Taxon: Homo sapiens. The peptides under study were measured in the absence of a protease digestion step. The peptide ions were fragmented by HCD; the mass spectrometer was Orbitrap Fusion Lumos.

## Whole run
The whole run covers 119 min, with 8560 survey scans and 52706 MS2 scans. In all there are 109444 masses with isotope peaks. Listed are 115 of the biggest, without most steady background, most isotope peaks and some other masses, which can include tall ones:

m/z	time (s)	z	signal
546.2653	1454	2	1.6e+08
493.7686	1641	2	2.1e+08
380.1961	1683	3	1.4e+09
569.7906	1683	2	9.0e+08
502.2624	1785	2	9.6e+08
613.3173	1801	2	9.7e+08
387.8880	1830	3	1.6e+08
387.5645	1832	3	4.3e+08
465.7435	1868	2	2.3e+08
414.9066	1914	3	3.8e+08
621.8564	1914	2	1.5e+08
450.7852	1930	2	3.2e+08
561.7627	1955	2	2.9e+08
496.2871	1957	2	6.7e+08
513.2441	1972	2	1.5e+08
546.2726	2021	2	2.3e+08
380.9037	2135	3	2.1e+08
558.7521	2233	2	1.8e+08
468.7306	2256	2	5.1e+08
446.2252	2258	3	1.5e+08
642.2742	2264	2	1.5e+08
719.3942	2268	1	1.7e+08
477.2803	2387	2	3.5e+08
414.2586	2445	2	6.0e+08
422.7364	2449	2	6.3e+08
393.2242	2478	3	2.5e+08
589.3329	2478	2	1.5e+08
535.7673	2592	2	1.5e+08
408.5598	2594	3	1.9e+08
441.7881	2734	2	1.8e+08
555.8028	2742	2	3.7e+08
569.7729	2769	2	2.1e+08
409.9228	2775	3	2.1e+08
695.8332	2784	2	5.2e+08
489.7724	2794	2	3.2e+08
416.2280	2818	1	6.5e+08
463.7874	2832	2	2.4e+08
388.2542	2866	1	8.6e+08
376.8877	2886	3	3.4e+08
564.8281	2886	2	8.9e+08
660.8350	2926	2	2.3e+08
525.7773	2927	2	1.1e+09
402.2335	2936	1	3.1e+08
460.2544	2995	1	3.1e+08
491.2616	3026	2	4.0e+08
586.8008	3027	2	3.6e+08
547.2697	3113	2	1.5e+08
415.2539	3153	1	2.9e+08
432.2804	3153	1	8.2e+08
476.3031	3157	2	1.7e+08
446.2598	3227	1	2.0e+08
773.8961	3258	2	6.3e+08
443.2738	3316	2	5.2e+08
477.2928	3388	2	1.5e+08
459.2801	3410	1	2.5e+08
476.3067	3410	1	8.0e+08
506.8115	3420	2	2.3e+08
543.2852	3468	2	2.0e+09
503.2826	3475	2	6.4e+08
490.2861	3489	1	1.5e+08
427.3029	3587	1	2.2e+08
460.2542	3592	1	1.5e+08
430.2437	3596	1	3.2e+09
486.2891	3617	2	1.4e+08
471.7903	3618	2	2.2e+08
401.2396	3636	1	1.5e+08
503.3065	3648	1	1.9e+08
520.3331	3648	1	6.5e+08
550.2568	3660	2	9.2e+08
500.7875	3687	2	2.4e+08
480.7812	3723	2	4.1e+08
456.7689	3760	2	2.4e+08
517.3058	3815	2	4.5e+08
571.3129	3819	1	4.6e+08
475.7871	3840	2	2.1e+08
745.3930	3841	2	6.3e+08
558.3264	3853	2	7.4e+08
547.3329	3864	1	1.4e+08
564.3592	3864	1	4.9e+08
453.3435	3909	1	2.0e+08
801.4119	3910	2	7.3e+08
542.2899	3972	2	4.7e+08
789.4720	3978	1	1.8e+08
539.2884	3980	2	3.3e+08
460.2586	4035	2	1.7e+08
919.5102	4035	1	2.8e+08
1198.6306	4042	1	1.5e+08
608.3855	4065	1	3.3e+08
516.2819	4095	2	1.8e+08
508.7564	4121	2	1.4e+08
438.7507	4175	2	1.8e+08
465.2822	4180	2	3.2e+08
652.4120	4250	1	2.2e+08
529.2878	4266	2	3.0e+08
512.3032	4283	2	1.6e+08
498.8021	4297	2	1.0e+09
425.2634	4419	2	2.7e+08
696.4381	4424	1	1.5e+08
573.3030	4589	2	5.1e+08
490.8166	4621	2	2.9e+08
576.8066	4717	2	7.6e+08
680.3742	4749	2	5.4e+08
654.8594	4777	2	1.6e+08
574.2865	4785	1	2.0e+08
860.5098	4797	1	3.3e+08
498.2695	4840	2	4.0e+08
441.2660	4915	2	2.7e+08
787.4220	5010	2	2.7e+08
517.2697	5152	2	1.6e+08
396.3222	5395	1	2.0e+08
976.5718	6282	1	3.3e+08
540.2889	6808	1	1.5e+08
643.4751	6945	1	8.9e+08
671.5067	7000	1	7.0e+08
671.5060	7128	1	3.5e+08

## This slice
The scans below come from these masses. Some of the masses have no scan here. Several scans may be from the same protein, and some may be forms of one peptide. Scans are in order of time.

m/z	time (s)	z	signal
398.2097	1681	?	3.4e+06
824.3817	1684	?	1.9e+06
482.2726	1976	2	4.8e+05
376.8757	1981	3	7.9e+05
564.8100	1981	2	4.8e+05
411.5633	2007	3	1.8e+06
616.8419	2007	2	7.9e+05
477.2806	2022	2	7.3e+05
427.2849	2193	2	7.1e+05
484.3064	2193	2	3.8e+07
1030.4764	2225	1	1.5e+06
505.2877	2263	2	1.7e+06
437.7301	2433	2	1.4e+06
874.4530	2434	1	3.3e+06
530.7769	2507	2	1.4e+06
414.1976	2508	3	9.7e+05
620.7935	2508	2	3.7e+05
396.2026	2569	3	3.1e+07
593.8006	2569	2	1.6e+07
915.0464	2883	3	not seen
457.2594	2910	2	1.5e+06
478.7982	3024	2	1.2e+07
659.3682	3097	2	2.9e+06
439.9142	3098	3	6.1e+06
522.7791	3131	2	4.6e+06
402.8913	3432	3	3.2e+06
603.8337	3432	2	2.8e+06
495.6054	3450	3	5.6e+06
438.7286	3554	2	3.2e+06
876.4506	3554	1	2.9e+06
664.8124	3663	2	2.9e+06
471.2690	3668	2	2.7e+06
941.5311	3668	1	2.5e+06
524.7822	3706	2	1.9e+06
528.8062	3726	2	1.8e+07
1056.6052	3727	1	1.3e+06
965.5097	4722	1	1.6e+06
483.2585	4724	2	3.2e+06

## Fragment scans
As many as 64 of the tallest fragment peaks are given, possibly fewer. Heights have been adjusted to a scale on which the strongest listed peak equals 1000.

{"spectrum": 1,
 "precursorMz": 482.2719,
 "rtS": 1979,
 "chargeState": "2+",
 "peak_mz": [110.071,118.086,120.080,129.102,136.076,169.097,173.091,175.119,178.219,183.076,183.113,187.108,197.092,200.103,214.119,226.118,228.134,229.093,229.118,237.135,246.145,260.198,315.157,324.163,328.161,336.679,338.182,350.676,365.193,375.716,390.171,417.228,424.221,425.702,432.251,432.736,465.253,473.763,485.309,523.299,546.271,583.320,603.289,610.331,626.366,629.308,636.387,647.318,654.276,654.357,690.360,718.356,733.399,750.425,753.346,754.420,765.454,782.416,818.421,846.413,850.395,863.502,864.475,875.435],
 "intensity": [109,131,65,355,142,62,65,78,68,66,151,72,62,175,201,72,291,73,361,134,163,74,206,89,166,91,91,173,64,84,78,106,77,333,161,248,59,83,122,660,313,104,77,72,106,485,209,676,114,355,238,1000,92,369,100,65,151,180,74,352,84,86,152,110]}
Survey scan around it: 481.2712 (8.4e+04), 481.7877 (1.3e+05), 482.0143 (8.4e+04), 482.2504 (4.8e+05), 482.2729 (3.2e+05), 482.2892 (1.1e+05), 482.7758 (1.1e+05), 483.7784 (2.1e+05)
Ranked matches:
  VNNIGKYR 99%
Peak labels: 523.299 is y4, 750.425 is y6, 432.736 is y7(2+), 636.387 is y5, 214.119 is b2, 328.161 is b3, 864.475 is y7, 136.076 is imm(Y), 626.366 is b6, 733.399 is y6-NH3, 338.182 is y2, 375.716 is y6(2+), 473.763 is prec-NH3(2+), 175.119 is y1, 424.221 is b4-NH3, 197.092 is b2-NH3

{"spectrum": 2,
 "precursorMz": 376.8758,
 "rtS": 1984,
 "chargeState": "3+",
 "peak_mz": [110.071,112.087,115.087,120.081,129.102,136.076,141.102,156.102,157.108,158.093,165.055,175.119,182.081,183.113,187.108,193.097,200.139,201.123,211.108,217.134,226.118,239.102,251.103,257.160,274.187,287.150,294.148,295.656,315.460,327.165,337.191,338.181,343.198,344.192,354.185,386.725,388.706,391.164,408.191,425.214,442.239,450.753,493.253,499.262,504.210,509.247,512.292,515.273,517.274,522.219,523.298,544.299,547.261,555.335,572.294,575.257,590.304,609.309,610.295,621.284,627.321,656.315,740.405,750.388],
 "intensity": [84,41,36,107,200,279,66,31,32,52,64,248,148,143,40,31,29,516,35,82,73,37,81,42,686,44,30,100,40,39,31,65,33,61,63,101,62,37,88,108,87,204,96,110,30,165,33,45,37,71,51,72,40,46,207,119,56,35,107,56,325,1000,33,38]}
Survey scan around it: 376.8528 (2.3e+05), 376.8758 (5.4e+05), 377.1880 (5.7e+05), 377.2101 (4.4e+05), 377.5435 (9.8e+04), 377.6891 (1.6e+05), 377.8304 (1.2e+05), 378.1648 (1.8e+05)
Ranked matches:
  DLQVRQDVR 99%
Peak labels: 274.187 is y2, 201.123 is a2, 175.119 is y1, 450.753 is y7(2+), 499.262 is y4-H2O, 386.725 is y6(2+), 442.239 is y7-NH3(2+), 158.093 is y1-NH3, 257.160 is y2-NH3, 112.087 is imm(R-NH3), 517.274 is y4, 211.108 is b2-H2O, 512.292 is internal QVRQ, 740.405 is b6, 157.108 is y1-H2O, 337.191 is y5(2+)

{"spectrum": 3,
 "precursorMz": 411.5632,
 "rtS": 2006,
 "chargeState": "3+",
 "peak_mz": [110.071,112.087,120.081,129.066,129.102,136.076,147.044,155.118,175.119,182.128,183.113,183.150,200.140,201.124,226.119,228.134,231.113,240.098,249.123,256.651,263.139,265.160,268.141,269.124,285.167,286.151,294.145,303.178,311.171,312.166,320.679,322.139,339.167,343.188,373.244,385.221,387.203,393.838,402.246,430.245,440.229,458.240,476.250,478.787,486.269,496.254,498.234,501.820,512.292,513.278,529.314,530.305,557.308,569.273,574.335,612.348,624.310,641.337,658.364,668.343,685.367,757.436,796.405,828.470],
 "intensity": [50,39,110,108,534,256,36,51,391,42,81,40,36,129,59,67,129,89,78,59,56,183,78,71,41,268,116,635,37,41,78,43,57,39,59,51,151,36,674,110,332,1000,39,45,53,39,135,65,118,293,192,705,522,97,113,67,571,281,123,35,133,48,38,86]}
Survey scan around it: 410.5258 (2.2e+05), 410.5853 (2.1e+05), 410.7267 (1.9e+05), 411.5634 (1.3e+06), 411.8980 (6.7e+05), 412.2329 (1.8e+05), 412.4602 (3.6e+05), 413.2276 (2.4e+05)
Ranked matches:
  EFKAVQQVQR 99%
Peak labels: 458.240 is b4-H2O, 530.305 is y4, 402.246 is y3, 303.178 is y2, 557.308 is b5-H2O, 175.119 is y1, 513.278 is y4-NH3, 641.337 is y5-NH3, 286.151 is y2-NH3, 387.203 is b3-H2O, 685.367 is b6-H2O, 658.364 is y5, 512.292 is y4-H2O, 120.081 is imm(F), 828.470 is y7, 249.123 is a2, 228.134 is internal VQ, 385.221 is y3-NH3, 757.436 is y6, 478.787 is y8(2+), 285.167 is y2-H2O, 343.188 is b6-H2O(2+), 112.087 is imm(R-NH3), 476.250 is b4, 200.140 is internal KA

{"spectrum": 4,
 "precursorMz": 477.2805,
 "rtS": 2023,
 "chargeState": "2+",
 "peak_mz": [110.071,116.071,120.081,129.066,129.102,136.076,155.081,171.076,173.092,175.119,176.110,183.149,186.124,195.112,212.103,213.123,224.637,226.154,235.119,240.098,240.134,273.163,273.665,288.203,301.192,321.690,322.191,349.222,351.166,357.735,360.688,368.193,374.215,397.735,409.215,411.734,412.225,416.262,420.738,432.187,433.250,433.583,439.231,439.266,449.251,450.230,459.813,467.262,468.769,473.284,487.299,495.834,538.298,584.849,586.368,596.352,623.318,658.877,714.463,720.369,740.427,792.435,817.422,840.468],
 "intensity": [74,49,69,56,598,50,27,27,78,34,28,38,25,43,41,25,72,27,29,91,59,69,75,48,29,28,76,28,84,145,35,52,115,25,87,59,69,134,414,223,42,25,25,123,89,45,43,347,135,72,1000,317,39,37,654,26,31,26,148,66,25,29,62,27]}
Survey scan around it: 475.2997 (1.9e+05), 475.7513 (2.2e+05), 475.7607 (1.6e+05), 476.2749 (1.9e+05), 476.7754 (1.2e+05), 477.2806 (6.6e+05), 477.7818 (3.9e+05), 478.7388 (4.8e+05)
Ranked matches:
  [Gln->pyro-Glu]-QQKVAQRI 99%
Peak labels: 487.299 is y4, 586.368 is y5, 467.262 is b4, 714.463 is y6, 357.735 is y6(2+), 468.769 is prec-NH3(2+), 416.262 is y3, 439.266 is a4, 240.098 is b2, 449.251 is b4-H2O, 351.166 is b3-NH3, 411.734 is b7(2+), 368.193 is b3, 288.203 is y2, 450.230 is b4-NH3, 212.103 is a2, 538.298 is b5, 349.222 is y6-NH3(2+)

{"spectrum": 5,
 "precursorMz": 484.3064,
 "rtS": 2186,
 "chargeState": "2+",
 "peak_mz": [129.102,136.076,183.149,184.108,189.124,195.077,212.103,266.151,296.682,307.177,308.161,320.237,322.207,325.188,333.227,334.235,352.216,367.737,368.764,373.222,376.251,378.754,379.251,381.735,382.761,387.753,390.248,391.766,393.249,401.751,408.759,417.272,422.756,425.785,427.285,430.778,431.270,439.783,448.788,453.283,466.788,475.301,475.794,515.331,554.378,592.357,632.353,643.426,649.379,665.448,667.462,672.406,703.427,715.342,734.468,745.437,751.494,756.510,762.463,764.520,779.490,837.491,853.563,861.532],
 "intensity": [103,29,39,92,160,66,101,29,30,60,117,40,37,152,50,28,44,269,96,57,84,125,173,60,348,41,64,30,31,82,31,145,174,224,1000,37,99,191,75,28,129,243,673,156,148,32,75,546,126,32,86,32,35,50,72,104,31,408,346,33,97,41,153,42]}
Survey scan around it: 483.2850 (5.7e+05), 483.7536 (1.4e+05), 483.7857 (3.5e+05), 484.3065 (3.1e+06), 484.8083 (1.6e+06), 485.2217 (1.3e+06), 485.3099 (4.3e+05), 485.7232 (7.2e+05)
Ranked matches:
  NPLKRGLVA 99%
Peak labels: 427.285 is y8(2+), 475.794 is prec-NH3(2+), 643.426 is y6, 756.510 is y7, 762.463 is b7-NH3, 475.301 is prec-H2O(2+), 439.783 is b8(2+), 189.124 is y2, 515.331 is y5, 853.563 is y8, 325.188 is b3, 649.379 is b6-NH3, 378.754 is y7(2+), 308.161 is b3-NH3, 212.103 is b2, 431.270 is b8-NH3(2+), 779.490 is b7, 184.108 is a2, 195.077 is b2-NH3, 390.248 is b7(2+), 307.177 is b3-H2O, 381.735 is b7-NH3(2+), 861.532 is b8-NH3, 430.778 is b8-H2O(2+), 592.357 is b5-NH3, 665.448 is internal PLKRGL, 751.494 is a7, 296.682 is b5-NH3(2+), 453.283 is b4

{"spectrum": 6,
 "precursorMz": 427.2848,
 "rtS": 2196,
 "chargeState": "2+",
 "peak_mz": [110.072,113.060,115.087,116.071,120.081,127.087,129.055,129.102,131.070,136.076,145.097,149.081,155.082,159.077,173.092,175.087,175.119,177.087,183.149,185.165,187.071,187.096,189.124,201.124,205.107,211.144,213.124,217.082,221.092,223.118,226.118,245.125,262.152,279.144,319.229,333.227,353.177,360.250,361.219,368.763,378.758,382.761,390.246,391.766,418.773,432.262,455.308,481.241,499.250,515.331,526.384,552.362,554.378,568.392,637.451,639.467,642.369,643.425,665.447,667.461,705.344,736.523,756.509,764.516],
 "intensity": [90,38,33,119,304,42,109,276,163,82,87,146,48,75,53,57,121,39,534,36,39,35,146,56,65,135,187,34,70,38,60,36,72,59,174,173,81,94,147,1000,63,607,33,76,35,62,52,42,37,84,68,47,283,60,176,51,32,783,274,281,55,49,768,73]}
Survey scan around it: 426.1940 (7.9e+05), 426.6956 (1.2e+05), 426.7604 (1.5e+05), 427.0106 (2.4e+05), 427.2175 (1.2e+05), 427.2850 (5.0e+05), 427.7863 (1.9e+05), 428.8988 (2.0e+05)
Relative to scan 5, this peptide measures about 114.04 Da lighter. The peaks in common include that scan's y2, y5, y6, y7 and y7(2+). Shifted by that mass, divided by the ion's charge: that scan's b3 to 211.144 (b2 here), b7 to 665.447 (b6 here), b7(2+) to 333.227 (b6(2+) here), b8(2+) to 382.761 (b7(2+) here).
Ranked matches:
  PLKRGLVA 99%
Peak labels: 643.425 is y6, 756.509 is y7, 382.761 is b7(2+), 183.149 is a2, 665.447 is b6, 637.451 is a6, 333.227 is b6(2+), 189.124 is y2, 211.144 is b2, 515.331 is y5, 764.516 is b7, 378.758 is y7(2+), 455.308 is internal LKRG, 736.523 is a7, 552.362 is b5, 418.773 is prec-NH3(2+)

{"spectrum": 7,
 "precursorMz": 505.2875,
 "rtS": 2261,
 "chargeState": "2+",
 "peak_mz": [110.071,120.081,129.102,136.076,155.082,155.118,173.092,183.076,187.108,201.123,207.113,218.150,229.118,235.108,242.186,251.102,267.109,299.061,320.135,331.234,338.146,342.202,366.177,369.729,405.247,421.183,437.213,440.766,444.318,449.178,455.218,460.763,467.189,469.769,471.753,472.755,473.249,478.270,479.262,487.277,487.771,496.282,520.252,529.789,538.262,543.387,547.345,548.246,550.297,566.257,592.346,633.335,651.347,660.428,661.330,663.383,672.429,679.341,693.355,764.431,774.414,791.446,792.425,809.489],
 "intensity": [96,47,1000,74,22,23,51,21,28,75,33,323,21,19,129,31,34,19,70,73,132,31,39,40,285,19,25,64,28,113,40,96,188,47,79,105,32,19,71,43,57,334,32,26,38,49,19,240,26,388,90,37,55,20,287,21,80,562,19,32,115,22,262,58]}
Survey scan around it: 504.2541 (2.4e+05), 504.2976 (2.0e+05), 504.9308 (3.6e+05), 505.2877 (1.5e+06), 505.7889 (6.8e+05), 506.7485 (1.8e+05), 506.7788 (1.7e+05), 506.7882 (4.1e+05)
Ranked matches:
  EAHEVILKA 99%
Peak labels: 679.341 is b6, 566.257 is b5, 496.282 is prec-H2O(2+), 218.150 is y2, 661.330 is b6-H2O, 405.247 is y7(2+), 792.425 is b7, 548.246 is b5-H2O, 467.189 is b4, 338.146 is b3, 242.186 is internal LK, 774.414 is b7-H2O, 449.178 is b4-H2O, 110.071 is imm(H), 460.763 is b8(2+), 672.429 is y6, 201.123 is y2-NH3, 331.234 is y3, 479.262 is internal HEVI, 320.135 is b3-H2O, 440.766 is y8(2+), 809.489 is y7, 651.347 is a6, 173.092 is a2, 543.387 is y5, 366.177 is internal HEV, 538.262 is a5, 267.109 is internal HE, 764.431 is a7, 342.202 is internal EVI, 444.318 is y4, 437.213 is internal AHEV, 183.076 is b2-H2O, 229.118 is internal EV

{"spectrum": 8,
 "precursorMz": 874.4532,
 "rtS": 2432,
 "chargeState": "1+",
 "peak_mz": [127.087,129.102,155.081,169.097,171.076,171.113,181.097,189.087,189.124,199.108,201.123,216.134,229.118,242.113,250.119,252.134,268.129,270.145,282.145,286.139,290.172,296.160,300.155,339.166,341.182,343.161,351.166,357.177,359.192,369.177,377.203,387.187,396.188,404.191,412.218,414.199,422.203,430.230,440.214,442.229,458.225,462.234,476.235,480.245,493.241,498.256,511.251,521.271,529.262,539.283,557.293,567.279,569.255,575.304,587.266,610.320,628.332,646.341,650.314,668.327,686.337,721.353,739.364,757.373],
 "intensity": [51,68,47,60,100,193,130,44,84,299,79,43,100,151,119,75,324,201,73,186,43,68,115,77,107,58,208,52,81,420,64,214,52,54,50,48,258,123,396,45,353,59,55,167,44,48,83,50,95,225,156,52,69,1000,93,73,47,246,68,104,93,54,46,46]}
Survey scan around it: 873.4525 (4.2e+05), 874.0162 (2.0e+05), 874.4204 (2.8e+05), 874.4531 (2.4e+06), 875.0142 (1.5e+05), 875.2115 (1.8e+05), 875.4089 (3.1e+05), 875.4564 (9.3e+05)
Ranked matches:
  EVAPTSTAV 99%
Peak labels: 575.304 is y6, 458.225 is internal PTSTA, 268.129 is internal PTS-H2O, 646.341 is y7, 387.187 is internal PTST, 270.145 is internal APT, 171.113 is y2-H2O, 286.139 is internal PTS, 480.245 is b5-H2O, 557.293 is y6-H2O, 300.155 is b3, 668.327 is b7-H2O, 229.118 is b2, 686.337 is b7, 189.124 is y2, 359.192 is y4-H2O, 201.123 is a2, 252.134 is internal APT-H2O, 377.203 is y4, 567.279 is b6-H2O, 357.177 is internal APTS, 498.256 is b5, 628.332 is y7-H2O, 757.373 is b8, 739.364 is b8-H2O, 290.172 is y3

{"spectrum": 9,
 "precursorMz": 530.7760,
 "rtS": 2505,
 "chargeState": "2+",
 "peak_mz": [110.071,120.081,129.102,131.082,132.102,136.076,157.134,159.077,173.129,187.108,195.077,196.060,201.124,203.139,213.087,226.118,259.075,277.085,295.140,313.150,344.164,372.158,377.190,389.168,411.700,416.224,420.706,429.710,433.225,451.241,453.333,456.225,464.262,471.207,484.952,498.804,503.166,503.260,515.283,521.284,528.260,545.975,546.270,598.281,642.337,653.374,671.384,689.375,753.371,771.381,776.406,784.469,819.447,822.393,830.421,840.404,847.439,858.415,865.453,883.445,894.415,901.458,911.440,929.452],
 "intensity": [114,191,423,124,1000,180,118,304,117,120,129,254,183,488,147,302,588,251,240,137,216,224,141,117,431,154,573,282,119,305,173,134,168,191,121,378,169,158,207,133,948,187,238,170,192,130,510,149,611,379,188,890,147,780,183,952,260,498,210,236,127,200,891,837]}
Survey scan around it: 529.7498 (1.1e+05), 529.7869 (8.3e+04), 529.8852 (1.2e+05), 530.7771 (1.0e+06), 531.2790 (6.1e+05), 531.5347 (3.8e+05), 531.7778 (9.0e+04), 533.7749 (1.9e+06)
Ranked matches:
  EM[Oxidation]IRPQSAI 99%
Peak labels: 132.102 is y1, 840.404 is b7-H2O, 528.260 is b4-H2O, 911.440 is b8-H2O, 784.469 is y7, 929.452 is b8, 753.371 is b6-H2O, 259.075 is b2-H2O, 420.706 is b7-H2O(2+), 671.384 is y6, 858.415 is b7, 203.139 is y2, 771.381 is b6, 159.077 is internal SA, 226.118 is internal PQ, 429.710 is b7(2+), 277.085 is b2, 295.140 is internal PQS-H2O, 546.270 is b4, 372.158 is b3-H2O, 865.453 is b8-CH4SO, 515.283 is y5, 901.458 is a8, 830.421 is a7, 213.087 is b2-CH4SO, 377.190 is b6-H2O(2+), 313.150 is internal PQS, 456.225 is b8-H2O(2+), 653.374 is y6-H2O, 131.082 is internal SA-CO

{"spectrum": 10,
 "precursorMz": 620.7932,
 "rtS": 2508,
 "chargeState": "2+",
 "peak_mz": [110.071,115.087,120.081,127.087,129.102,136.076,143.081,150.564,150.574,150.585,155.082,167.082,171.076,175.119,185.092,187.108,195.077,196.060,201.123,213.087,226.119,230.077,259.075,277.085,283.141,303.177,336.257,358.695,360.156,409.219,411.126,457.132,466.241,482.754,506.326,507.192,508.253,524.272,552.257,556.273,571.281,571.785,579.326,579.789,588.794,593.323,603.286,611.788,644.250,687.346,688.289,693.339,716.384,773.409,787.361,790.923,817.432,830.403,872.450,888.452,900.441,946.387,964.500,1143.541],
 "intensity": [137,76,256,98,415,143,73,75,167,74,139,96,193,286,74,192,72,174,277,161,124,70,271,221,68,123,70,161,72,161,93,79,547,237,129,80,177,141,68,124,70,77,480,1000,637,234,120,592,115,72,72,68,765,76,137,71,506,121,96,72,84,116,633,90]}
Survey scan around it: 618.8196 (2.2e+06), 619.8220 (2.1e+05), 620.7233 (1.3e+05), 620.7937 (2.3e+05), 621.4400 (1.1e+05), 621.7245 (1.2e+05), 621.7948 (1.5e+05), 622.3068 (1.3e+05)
Ranked matches:
  EM[Oxidation]FTHLYQR 99%
Peak labels: 716.384 is y5, 588.794 is prec-CH4SO(2+), 964.500 is y7, 611.788 is prec-H2O(2+), 466.241 is y3, 817.432 is y6, 579.326 is y4, 175.119 is y1, 259.075 is b2-H2O, 120.081 is imm(F), 482.754 is y7(2+), 277.085 is b2, 409.219 is y6(2+), 213.087 is b2-CH4SO, 358.695 is y5(2+), 136.076 is imm(Y), 524.272 is y8-CH4SO(2+), 110.071 is imm(H), 556.273 is y8(2+), 303.177 is y2, 644.250 is b5-H2O, 507.192 is b4-H2O, 360.156 is b3-CH4SO

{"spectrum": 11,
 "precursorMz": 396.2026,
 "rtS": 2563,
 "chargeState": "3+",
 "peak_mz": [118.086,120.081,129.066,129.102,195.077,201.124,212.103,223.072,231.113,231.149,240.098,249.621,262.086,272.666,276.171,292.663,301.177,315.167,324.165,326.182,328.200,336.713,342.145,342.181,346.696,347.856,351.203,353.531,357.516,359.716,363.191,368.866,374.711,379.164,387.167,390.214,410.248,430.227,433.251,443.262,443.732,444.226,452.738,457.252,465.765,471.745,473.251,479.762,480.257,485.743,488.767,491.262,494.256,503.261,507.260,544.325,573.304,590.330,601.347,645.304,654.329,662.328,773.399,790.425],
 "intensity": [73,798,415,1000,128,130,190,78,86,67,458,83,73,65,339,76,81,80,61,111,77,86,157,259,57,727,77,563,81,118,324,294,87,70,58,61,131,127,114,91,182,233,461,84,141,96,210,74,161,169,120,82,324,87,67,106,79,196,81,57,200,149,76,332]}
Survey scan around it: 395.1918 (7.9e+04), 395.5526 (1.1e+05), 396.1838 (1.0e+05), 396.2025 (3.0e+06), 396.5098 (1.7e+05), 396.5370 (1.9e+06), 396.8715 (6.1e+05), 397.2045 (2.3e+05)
Ranked matches:
  EQFKFKNM[Oxidation]V 99%
Peak labels: 120.081 is imm(F), 452.738 is b7-H2O(2+), 240.098 is b2-H2O, 790.425 is b6-H2O, 654.329 is y5, 590.330 is y5-CH4SO, 662.328 is b5-H2O, 201.124 is y2-CH4SO, 443.262 is y4-CH4SO, 315.167 is y3-CH4SO, 118.086 is y1, 379.164 is y3, 507.260 is y4, 390.214 is internal FKN, 387.167 is b3-H2O

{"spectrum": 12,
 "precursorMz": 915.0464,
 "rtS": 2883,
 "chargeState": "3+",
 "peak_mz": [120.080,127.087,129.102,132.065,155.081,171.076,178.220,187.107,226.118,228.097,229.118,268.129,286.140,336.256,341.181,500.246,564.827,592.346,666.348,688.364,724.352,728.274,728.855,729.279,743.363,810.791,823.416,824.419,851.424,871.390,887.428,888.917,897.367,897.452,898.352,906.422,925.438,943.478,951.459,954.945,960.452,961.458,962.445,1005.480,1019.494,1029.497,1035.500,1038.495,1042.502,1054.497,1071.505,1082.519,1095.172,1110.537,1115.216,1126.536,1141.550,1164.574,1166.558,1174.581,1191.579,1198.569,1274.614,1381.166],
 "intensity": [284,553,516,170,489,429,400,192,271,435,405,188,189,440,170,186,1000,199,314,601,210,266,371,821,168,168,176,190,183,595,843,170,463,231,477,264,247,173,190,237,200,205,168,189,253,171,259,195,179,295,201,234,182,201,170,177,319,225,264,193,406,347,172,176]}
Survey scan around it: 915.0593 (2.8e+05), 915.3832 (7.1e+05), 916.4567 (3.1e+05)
Ranked matches: no peptide assigned

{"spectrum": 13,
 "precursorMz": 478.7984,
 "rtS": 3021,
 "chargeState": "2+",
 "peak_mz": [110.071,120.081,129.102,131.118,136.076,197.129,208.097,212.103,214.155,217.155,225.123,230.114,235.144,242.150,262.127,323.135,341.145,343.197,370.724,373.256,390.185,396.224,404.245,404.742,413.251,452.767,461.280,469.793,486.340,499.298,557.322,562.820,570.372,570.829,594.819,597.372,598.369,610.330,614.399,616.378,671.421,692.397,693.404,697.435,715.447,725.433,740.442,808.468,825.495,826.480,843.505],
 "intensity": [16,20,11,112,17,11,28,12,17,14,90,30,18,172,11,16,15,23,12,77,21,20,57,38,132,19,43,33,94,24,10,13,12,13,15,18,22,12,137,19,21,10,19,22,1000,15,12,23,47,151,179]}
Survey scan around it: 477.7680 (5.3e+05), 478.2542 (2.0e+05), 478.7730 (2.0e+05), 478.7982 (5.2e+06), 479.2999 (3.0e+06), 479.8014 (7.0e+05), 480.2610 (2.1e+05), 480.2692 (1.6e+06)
Ranked matches:
  IQTQIRVV 99%
Peak labels: 715.447 is y6, 843.505 is y7, 242.150 is b2, 826.480 is y7-NH3, 614.399 is y5, 413.251 is y7-H2O(2+), 486.340 is y4, 225.123 is b2-NH3, 373.256 is y3, 825.495 is y7-H2O, 469.793 is prec-H2O(2+), 230.114 is internal QT, 499.298 is internal TQIR, 343.197 is b3, 697.435 is y6-H2O, 597.372 is y5-NH3, 214.155 is a2, 217.155 is y2, 212.103 is internal QT-H2O, 740.442 is b6, 370.724 is b6(2+)

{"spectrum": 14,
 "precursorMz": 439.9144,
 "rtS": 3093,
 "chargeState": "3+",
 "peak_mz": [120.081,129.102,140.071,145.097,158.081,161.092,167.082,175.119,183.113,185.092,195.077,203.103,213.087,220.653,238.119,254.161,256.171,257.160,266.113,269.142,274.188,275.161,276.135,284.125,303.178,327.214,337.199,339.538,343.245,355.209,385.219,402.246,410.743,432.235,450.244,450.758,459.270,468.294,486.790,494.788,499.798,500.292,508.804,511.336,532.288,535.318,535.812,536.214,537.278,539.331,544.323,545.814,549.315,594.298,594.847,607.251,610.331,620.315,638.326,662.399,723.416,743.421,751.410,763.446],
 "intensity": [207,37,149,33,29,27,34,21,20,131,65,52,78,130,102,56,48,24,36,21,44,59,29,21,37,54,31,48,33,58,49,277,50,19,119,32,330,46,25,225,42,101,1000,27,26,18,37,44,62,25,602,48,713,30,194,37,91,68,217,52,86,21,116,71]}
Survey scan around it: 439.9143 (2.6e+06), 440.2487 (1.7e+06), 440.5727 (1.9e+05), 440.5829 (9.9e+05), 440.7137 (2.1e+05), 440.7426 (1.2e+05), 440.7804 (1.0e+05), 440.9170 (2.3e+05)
Ranked matches:
  ETAPRTIFQRV 99%
Peak labels: 508.804 is y8(2+), 549.315 is y4, 544.323 is y9(2+), 402.246 is y3, 638.326 is b6-H2O, 120.081 is imm(F), 594.847 is y10(2+), 751.410 is b7-H2O, 500.292 is y8-NH3(2+), 213.087 is b2-H2O, 763.446 is y6, 537.278 is b5-H2O, 275.161 is y4(2+), 355.209 is internal PRT, 254.161 is internal PR, 203.103 is a2, 662.399 is y5, 339.538 is y8(3+), 468.294 is internal PRTI, 274.188 is y2, 499.798 is y8-H2O(2+), 535.812 is y9-NH3(2+), 337.199 is internal PRT-H2O, 276.135 is internal FQ, 532.288 is y4-NH3, 257.160 is y2-NH3, 284.125 is b3-H2O, 743.421 is internal PRTIFQ, 269.142 is b5-H2O(2+), 432.235 is internal FQR, 535.318 is y9-H2O(2+)

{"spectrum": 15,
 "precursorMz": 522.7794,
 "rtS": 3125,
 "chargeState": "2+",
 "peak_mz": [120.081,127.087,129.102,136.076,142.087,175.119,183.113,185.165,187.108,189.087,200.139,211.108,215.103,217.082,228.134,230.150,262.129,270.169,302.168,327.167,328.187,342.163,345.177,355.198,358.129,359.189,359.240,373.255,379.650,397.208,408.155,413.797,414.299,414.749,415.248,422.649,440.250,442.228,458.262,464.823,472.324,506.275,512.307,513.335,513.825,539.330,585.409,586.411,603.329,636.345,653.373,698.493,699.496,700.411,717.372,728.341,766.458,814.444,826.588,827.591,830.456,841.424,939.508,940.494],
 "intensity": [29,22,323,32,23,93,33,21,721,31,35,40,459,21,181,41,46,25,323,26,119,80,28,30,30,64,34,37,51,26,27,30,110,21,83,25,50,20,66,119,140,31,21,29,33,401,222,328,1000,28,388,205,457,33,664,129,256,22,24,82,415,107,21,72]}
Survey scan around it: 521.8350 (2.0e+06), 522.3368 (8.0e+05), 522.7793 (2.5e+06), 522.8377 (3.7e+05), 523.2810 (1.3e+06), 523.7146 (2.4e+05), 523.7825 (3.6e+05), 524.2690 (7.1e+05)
Ranked matches:
  DVINPM[Oxidation]ALR 99%
Peak labels: 603.329 is y5, 187.108 is a2, 717.372 is y6, 215.103 is b2, 830.456 is y7, 539.330 is y5-CH4SO, 653.373 is y6-CH4SO, 302.168 is y5(2+), 766.458 is y7-CH4SO, 228.134 is internal IN, 328.187 is b3, 175.119 is y1, 359.189 is y6(2+), 200.139 is internal IN-CO, 359.240 is y3, 506.275 is y4, 270.169 is y5-CH4SO(2+), 442.228 is b4
Another precursor seems to contribute: DTKLIVVVR, charge 2, m/z 521.83; its peaks: 217.082 is b2, 345.177 is b3, 373.255 is y3, 458.262 is b4, 472.324 is y4, 585.409 is y5, 698.493 is y6, 826.588 is y7

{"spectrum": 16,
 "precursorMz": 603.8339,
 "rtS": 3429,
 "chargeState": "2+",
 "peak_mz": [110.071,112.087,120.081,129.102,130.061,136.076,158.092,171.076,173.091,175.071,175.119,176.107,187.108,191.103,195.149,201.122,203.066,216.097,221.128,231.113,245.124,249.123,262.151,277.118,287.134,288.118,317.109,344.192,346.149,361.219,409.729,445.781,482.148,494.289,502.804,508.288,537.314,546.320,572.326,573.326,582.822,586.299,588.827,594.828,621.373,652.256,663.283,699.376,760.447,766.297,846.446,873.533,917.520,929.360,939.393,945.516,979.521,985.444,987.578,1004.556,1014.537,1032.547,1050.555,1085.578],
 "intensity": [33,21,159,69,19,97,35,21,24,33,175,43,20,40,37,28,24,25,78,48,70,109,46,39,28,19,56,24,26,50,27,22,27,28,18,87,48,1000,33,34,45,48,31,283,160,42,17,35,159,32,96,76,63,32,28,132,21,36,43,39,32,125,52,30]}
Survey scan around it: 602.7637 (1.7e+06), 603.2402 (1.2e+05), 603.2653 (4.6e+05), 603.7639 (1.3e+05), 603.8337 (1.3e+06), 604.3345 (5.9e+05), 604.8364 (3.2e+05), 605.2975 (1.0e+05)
Ranked matches:
  DSNLRLFVSR 99%
Peak labels: 546.320 is y9(2+), 594.828 is prec-H2O(2+), 175.119 is y1, 621.373 is y5, 120.081 is imm(F), 760.447 is y6-NH3, 945.516 is b8, 1032.547 is b9, 846.446 is b7, 508.288 is y4, 873.533 is y7-NH3, 245.124 is y2-NH3, 917.520 is a8, 317.109 is b3, 361.219 is y3, 586.299 is b5, 537.314 is y9-H2O(2+), 262.151 is y2, 987.578 is y8-NH3, 1004.556 is a9, 699.376 is b6, 158.092 is y1-NH3, 175.071 is a2, 1014.537 is b9-H2O, 494.289 is y8-NH3(2+), 344.192 is y3-NH3, 203.066 is b2, 445.781 is y7(2+), 112.087 is imm(R-NH3), 187.108 is internal VS, 502.804 is y8(2+)

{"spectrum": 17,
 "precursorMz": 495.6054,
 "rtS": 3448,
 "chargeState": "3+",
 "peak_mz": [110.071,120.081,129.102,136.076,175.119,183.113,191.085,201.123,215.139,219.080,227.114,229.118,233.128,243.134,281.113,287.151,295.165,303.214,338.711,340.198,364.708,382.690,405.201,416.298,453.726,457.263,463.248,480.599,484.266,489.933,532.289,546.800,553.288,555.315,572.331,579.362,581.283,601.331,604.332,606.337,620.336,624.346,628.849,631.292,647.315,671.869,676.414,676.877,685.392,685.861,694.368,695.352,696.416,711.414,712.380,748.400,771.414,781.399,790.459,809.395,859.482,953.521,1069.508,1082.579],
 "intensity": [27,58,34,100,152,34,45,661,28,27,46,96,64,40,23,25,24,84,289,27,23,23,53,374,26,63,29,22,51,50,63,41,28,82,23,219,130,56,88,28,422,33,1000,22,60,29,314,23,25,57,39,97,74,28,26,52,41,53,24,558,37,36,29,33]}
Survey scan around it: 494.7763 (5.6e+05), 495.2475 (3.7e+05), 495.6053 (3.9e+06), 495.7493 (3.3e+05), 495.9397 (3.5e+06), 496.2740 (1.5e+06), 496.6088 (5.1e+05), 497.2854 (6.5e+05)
Ranked matches:
  DLFRYNPYLKR 99%
Peak labels: 628.849 is y9(2+), 201.123 is a2, 809.395 is b6, 620.336 is y9-NH3(2+), 416.298 is y3, 676.414 is y5, 338.711 is y5(2+), 579.362 is y4, 175.119 is y1, 581.283 is internal FRYN, 136.076 is imm(Y), 695.352 is b5, 229.118 is b2, 303.214 is y2, 555.315 is y8(2+), 532.289 is b4, 457.263 is y10(3+), 120.081 is imm(F), 405.201 is b6(2+), 781.399 is a6, 489.933 is prec-NH3(3+), 546.800 is y8-NH3(2+), 953.521 is y7, 1069.508 is b8, 453.726 is b7(2+), 685.392 is y10(2+), 790.459 is y6, 676.877 is y10-NH3(2+)

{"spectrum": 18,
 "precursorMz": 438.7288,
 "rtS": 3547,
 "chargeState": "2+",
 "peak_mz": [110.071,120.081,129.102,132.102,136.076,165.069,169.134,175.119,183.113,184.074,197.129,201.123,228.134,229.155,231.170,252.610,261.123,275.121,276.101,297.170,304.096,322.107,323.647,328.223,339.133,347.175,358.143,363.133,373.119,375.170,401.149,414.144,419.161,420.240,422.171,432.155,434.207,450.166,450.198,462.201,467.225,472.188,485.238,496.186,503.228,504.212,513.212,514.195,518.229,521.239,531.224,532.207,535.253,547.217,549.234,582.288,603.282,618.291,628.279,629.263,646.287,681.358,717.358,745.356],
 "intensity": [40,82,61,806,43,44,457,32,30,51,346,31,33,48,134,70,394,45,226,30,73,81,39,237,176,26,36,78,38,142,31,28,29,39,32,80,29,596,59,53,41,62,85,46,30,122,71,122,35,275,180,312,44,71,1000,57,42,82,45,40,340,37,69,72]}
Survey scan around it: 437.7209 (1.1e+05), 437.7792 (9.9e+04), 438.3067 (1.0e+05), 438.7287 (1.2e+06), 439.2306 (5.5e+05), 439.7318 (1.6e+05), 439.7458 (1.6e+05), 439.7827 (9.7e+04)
Ranked matches:
  SSM[Oxidation]QVPVI 99%
Peak labels: 549.234 is b5, 132.102 is y1, 450.166 is b4, 169.134 is internal VP-CO, 197.129 is internal VP, 646.287 is b6, 532.207 is b5-NH3, 521.239 is a5, 328.223 is y3, 276.101 is internal M[Oxidation]Q, 531.224 is b5-H2O, 375.170 is internal M[Oxidation]QV, 231.170 is y2, 485.238 is b5-CH4SO, 618.291 is a6, 322.107 is b3, 432.155 is b4-H2O, 363.133 is internal SM[Oxidation]Q, 304.096 is b3-H2O, 745.356 is b7, 717.358 is a7, 582.288 is b6-CH4SO, 462.201 is internal SM[Oxidation]QV, 628.279 is b6-H2O, 629.263 is b6-NH3, 681.358 is b7-CH4SO, 228.134 is internal QV, 422.171 is a4

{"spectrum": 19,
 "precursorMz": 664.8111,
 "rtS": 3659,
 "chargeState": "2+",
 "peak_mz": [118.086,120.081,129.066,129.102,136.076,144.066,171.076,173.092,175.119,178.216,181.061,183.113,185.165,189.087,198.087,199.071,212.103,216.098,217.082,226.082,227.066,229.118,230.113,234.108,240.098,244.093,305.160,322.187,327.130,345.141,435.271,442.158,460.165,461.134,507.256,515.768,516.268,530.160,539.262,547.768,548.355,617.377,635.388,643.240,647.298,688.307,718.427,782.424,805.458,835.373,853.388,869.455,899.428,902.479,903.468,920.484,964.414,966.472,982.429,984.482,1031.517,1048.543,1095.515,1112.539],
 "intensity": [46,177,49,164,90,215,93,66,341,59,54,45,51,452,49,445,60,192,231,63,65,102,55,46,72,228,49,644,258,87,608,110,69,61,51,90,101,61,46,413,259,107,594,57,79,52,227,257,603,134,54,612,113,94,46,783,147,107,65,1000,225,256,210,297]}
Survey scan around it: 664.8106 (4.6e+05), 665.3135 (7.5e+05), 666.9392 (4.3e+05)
Ranked matches:
  DTQDSM[Oxidation]SLLFR 99%
Peak labels: 984.482 is y8, 920.484 is y8-CH4SO, 322.187 is y2, 869.455 is y7, 435.271 is y3, 805.458 is y7-CH4SO, 635.388 is y5, 189.087 is a2, 199.071 is b2-H2O, 547.768 is y9-H2O(2+), 175.119 is y1, 1112.539 is y9, 548.355 is y4, 327.130 is b3-H2O, 782.424 is y6, 1048.543 is y9-CH4SO, 217.082 is b2, 244.093 is internal QD, 718.427 is y6-CH4SO, 1095.515 is y9-NH3, 216.098 is internal QD-CO, 120.081 is imm(F), 442.158 is b4-H2O, 617.377 is y5-H2O, 966.472 is y8-H2O, 345.141 is b3, 460.165 is b4, 212.103 is internal TQ-H2O, 230.113 is internal TQ, 305.160 is y2-NH3

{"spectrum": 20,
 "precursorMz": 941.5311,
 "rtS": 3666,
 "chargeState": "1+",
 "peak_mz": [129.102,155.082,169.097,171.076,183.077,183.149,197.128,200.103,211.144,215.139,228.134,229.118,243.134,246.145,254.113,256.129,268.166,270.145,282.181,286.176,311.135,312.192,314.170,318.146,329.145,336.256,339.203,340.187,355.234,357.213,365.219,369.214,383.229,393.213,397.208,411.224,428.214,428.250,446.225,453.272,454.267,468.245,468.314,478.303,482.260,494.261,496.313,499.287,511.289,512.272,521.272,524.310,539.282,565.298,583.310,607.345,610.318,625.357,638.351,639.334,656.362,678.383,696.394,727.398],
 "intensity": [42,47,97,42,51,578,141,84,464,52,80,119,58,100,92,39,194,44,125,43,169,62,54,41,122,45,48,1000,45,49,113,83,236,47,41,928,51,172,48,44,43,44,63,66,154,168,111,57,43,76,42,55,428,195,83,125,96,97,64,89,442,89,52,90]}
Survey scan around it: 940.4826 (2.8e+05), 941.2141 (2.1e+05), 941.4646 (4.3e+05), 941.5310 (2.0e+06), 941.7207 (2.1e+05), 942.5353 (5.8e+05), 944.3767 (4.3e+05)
Ranked matches:
  ITAPIEAQV 99%
Peak labels: 340.187 is internal PIE, 411.224 is internal APIE, 656.362 is y6, 539.282 is internal PIEAQ, 383.229 is b4, 311.135 is internal EAQ-H2O, 607.345 is b6-H2O, 282.181 is internal API, 329.145 is internal EAQ, 365.219 is b4-H2O, 496.313 is b5, 246.145 is y2, 625.357 is b6, 727.398 is y7, 678.383 is b7-H2O, 639.334 is y6-NH3, 228.134 is y2-H2O, 478.303 is b5-H2O, 638.351 is y6-H2O, 468.314 is a5, 314.170 is internal IEA, 696.394 is b7, 215.139 is b2, 428.214 is y4-H2O, 446.225 is y4, 355.234 is a4, 270.145 is internal TAP, 286.176 is b3

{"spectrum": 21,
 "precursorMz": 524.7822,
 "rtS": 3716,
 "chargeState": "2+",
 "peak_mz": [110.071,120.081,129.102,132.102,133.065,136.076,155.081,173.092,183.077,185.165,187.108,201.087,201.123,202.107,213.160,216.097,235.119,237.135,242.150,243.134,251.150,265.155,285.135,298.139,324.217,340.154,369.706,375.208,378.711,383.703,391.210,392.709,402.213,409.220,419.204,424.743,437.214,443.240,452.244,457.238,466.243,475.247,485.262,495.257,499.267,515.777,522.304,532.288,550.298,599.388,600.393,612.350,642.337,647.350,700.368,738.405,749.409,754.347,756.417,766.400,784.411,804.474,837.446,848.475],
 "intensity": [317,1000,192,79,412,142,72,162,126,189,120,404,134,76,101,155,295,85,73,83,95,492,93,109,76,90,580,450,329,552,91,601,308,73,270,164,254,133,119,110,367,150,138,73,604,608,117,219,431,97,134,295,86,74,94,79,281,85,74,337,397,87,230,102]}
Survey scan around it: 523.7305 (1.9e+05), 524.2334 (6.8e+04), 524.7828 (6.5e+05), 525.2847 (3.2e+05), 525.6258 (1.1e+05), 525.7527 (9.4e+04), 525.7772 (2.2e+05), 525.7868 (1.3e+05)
Ranked matches:
  EAVHLPHFV 99%
Peak labels: 120.081 is imm(F), 515.777 is prec-H2O(2+), 499.267 is y4, 392.709 is b7(2+), 383.703 is b7-H2O(2+), 265.155 is y2, 375.208 is y6(2+), 550.298 is b5, 201.087 is b2, 784.411 is b7, 466.243 is b8(2+), 766.400 is b7-H2O, 110.071 is imm(H), 402.213 is y3, 235.119 is internal PH, 612.350 is y5, 749.409 is y6, 419.204 is b4-H2O, 437.214 is b4, 532.288 is b5-H2O, 424.743 is y7(2+), 173.092 is a2, 485.262 is internal HLPH, 183.077 is b2-H2O, 522.304 is a5, 457.238 is b8-H2O(2+), 848.475 is y7, 251.150 is internal HL, 285.135 is internal HF, 237.135 is internal VH, 647.350 is b6, 756.417 is a7, 409.220 is a4

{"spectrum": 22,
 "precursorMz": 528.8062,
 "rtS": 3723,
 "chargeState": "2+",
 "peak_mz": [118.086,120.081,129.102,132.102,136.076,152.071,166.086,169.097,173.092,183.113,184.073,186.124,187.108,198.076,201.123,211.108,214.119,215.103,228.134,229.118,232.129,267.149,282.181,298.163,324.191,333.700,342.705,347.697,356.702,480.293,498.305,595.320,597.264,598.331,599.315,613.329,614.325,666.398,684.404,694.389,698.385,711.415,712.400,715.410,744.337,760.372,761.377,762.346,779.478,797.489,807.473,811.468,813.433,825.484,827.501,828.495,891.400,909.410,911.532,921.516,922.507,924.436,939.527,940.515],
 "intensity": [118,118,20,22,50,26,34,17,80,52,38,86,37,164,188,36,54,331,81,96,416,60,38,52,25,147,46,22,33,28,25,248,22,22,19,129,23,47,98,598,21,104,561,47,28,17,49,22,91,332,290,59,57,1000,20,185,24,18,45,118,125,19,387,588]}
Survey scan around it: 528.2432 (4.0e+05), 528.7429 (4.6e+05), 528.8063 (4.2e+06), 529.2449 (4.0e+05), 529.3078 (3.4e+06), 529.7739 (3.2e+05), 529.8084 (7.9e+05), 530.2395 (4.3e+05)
Ranked matches:
  EVIRDVINV 99%
Peak labels: 825.484 is b7, 694.389 is b6-H2O, 712.400 is b6, 232.129 is y2, 939.527 is b8, 797.489 is a7, 215.103 is y2-NH3, 807.473 is b7-H2O, 595.320 is b5-H2O, 201.123 is a2, 828.495 is y7, 613.329 is b5, 922.507 is b8-NH3, 118.086 is y1, 921.516 is b8-H2O, 684.404 is a6, 229.118 is b2, 228.134 is internal IN, 811.468 is y7-NH3, 214.119 is y2-H2O, 298.163 is b5-H2O(2+), 715.410 is y6, 911.532 is a8, 211.108 is b2-H2O, 356.702 is b6(2+), 480.293 is b4-H2O, 498.305 is b4, 324.191 is b3-H2O, 347.697 is b6-H2O(2+), 698.385 is y6-NH3

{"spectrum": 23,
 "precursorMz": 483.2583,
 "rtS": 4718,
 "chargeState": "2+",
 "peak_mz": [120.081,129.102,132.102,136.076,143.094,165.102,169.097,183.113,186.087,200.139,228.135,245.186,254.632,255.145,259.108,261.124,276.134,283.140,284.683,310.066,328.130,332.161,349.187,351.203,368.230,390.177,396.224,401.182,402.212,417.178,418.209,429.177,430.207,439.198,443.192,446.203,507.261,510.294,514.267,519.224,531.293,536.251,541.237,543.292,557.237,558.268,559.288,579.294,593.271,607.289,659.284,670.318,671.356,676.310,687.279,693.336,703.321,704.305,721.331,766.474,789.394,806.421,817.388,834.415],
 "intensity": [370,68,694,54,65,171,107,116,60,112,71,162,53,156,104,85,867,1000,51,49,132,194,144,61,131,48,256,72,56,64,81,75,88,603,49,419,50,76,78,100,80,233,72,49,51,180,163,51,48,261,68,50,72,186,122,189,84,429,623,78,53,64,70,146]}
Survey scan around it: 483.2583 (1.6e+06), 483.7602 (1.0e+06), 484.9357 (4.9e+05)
Ranked matches:
  FQYPANII 99%
Peak labels: 283.140 is internal PAN, 276.134 is b2, 132.102 is y1, 721.331 is b6, 439.198 is b3, 704.305 is b6-NH3, 446.203 is internal YPAN, 120.081 is imm(F), 607.289 is b5, 396.224 is internal PANI, 536.251 is b4, 332.161 is internal YPA, 693.336 is a6, 245.186 is y2, 834.415 is b7, 200.139 is internal NI-CO, 169.097 is internal PA, 259.108 is b2-NH3, 519.224 is b4-NH3, 261.124 is internal YP, 703.321 is b6-H2O, 510.294 is y5-NH3, 228.135 is internal NI, 817.388 is b7-NH3, 806.421 is a7, 186.087 is internal AN, 136.076 is imm(Y), 579.294 is a5

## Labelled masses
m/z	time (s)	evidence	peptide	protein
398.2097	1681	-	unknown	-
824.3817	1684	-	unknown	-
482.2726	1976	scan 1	VNNIGKYR	LAP3
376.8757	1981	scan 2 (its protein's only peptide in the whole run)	DLQVRQDVR	CHST14 (rests on one peptide)
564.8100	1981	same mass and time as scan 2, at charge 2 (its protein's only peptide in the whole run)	DLQVRQDVR	CHST14 (rests on one peptide)
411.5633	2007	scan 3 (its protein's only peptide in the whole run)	EFKAVQQVQR	POMP (rests on one peptide)
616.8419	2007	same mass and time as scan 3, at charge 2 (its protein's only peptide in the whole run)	EFKAVQQVQR	POMP (rests on one peptide)
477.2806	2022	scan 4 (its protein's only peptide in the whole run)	[Gln->pyro-Glu]-QQKVAQRI	TTC33 (rests on one peptide)
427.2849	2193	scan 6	PLKRGLVA	RBM5
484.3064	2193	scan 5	NPLKRGLVA	RBM5
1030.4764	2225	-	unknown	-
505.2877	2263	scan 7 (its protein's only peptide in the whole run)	EAHEVILKA	GSTT1 (rests on one peptide)
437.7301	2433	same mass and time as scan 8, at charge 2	EVAPTSTAV	CEP350
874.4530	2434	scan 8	EVAPTSTAV	CEP350
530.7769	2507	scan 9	EM[Oxidation]IRPQSAI	CEP350
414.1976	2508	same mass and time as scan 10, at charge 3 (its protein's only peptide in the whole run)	EM[Oxidation]FTHLYQR	RPS6KA4 (rests on one peptide)
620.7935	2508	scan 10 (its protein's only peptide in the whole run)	EM[Oxidation]FTHLYQR	RPS6KA4 (rests on one peptide)
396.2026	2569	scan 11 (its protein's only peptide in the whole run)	EQFKFKNM[Oxidation]V	PSME3IP1 (rests on one peptide)
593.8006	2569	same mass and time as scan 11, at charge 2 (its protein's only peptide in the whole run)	EQFKFKNM[Oxidation]V	PSME3IP1 (rests on one peptide)
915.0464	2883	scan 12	unknown	-
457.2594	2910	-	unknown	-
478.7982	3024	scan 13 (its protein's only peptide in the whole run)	IQTQIRVV	ATP2B1 (or a close relative) (rests on one peptide)
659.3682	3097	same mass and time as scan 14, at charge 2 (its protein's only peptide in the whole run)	ETAPRTIFQRV	ATXN10 (rests on one peptide)
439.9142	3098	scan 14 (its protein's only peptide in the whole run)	ETAPRTIFQRV	ATXN10 (rests on one peptide)
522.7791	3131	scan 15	DVINPM[Oxidation]ALR	SART1
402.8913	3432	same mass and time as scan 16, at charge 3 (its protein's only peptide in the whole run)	DSNLRLFVSR	EEIG1 (rests on one peptide)
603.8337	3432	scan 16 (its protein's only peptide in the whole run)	DSNLRLFVSR	EEIG1 (rests on one peptide)
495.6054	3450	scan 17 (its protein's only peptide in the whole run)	DLFRYNPYLKR	NBN (rests on one peptide)
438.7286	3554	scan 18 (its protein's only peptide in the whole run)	SSM[Oxidation]QVPVI	KLF3 (rests on one peptide)
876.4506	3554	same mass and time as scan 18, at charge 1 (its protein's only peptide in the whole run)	SSM[Oxidation]QVPVI	KLF3 (rests on one peptide)
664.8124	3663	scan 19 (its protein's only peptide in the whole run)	DTQDSM[Oxidation]SLLFR	MED16 (rests on one peptide)
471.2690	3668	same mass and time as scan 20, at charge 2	ITAPIEAQV	RBM5
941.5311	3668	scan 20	ITAPIEAQV	RBM5
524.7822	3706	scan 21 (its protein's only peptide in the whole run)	EAVHLPHFV	NLRP1 (rests on one peptide)
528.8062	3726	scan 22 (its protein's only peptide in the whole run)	EVIRDVINV	SNRNP48 (rests on one peptide)
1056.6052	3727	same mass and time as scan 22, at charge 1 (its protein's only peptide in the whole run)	EVIRDVINV	SNRNP48 (rests on one peptide)
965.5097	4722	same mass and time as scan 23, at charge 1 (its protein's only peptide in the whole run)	FQYPANII	PLA2G7 (rests on one peptide)
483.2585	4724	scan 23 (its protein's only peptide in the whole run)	FQYPANII	PLA2G7 (rests on one peptide)

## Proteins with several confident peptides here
- Scans 5, 6 and 20: 3 peptides of RNA-binding protein 5 (RBM5, P52756). These scans cover residues 610-618 and 769-777 of its 815 residues.
- Scans 8 and 9: 2 peptides of Centrosome-associated protein 350 (CEP350, Q5VT06). These scans cover residues 49-57 and 924-932 of its 3117 residues.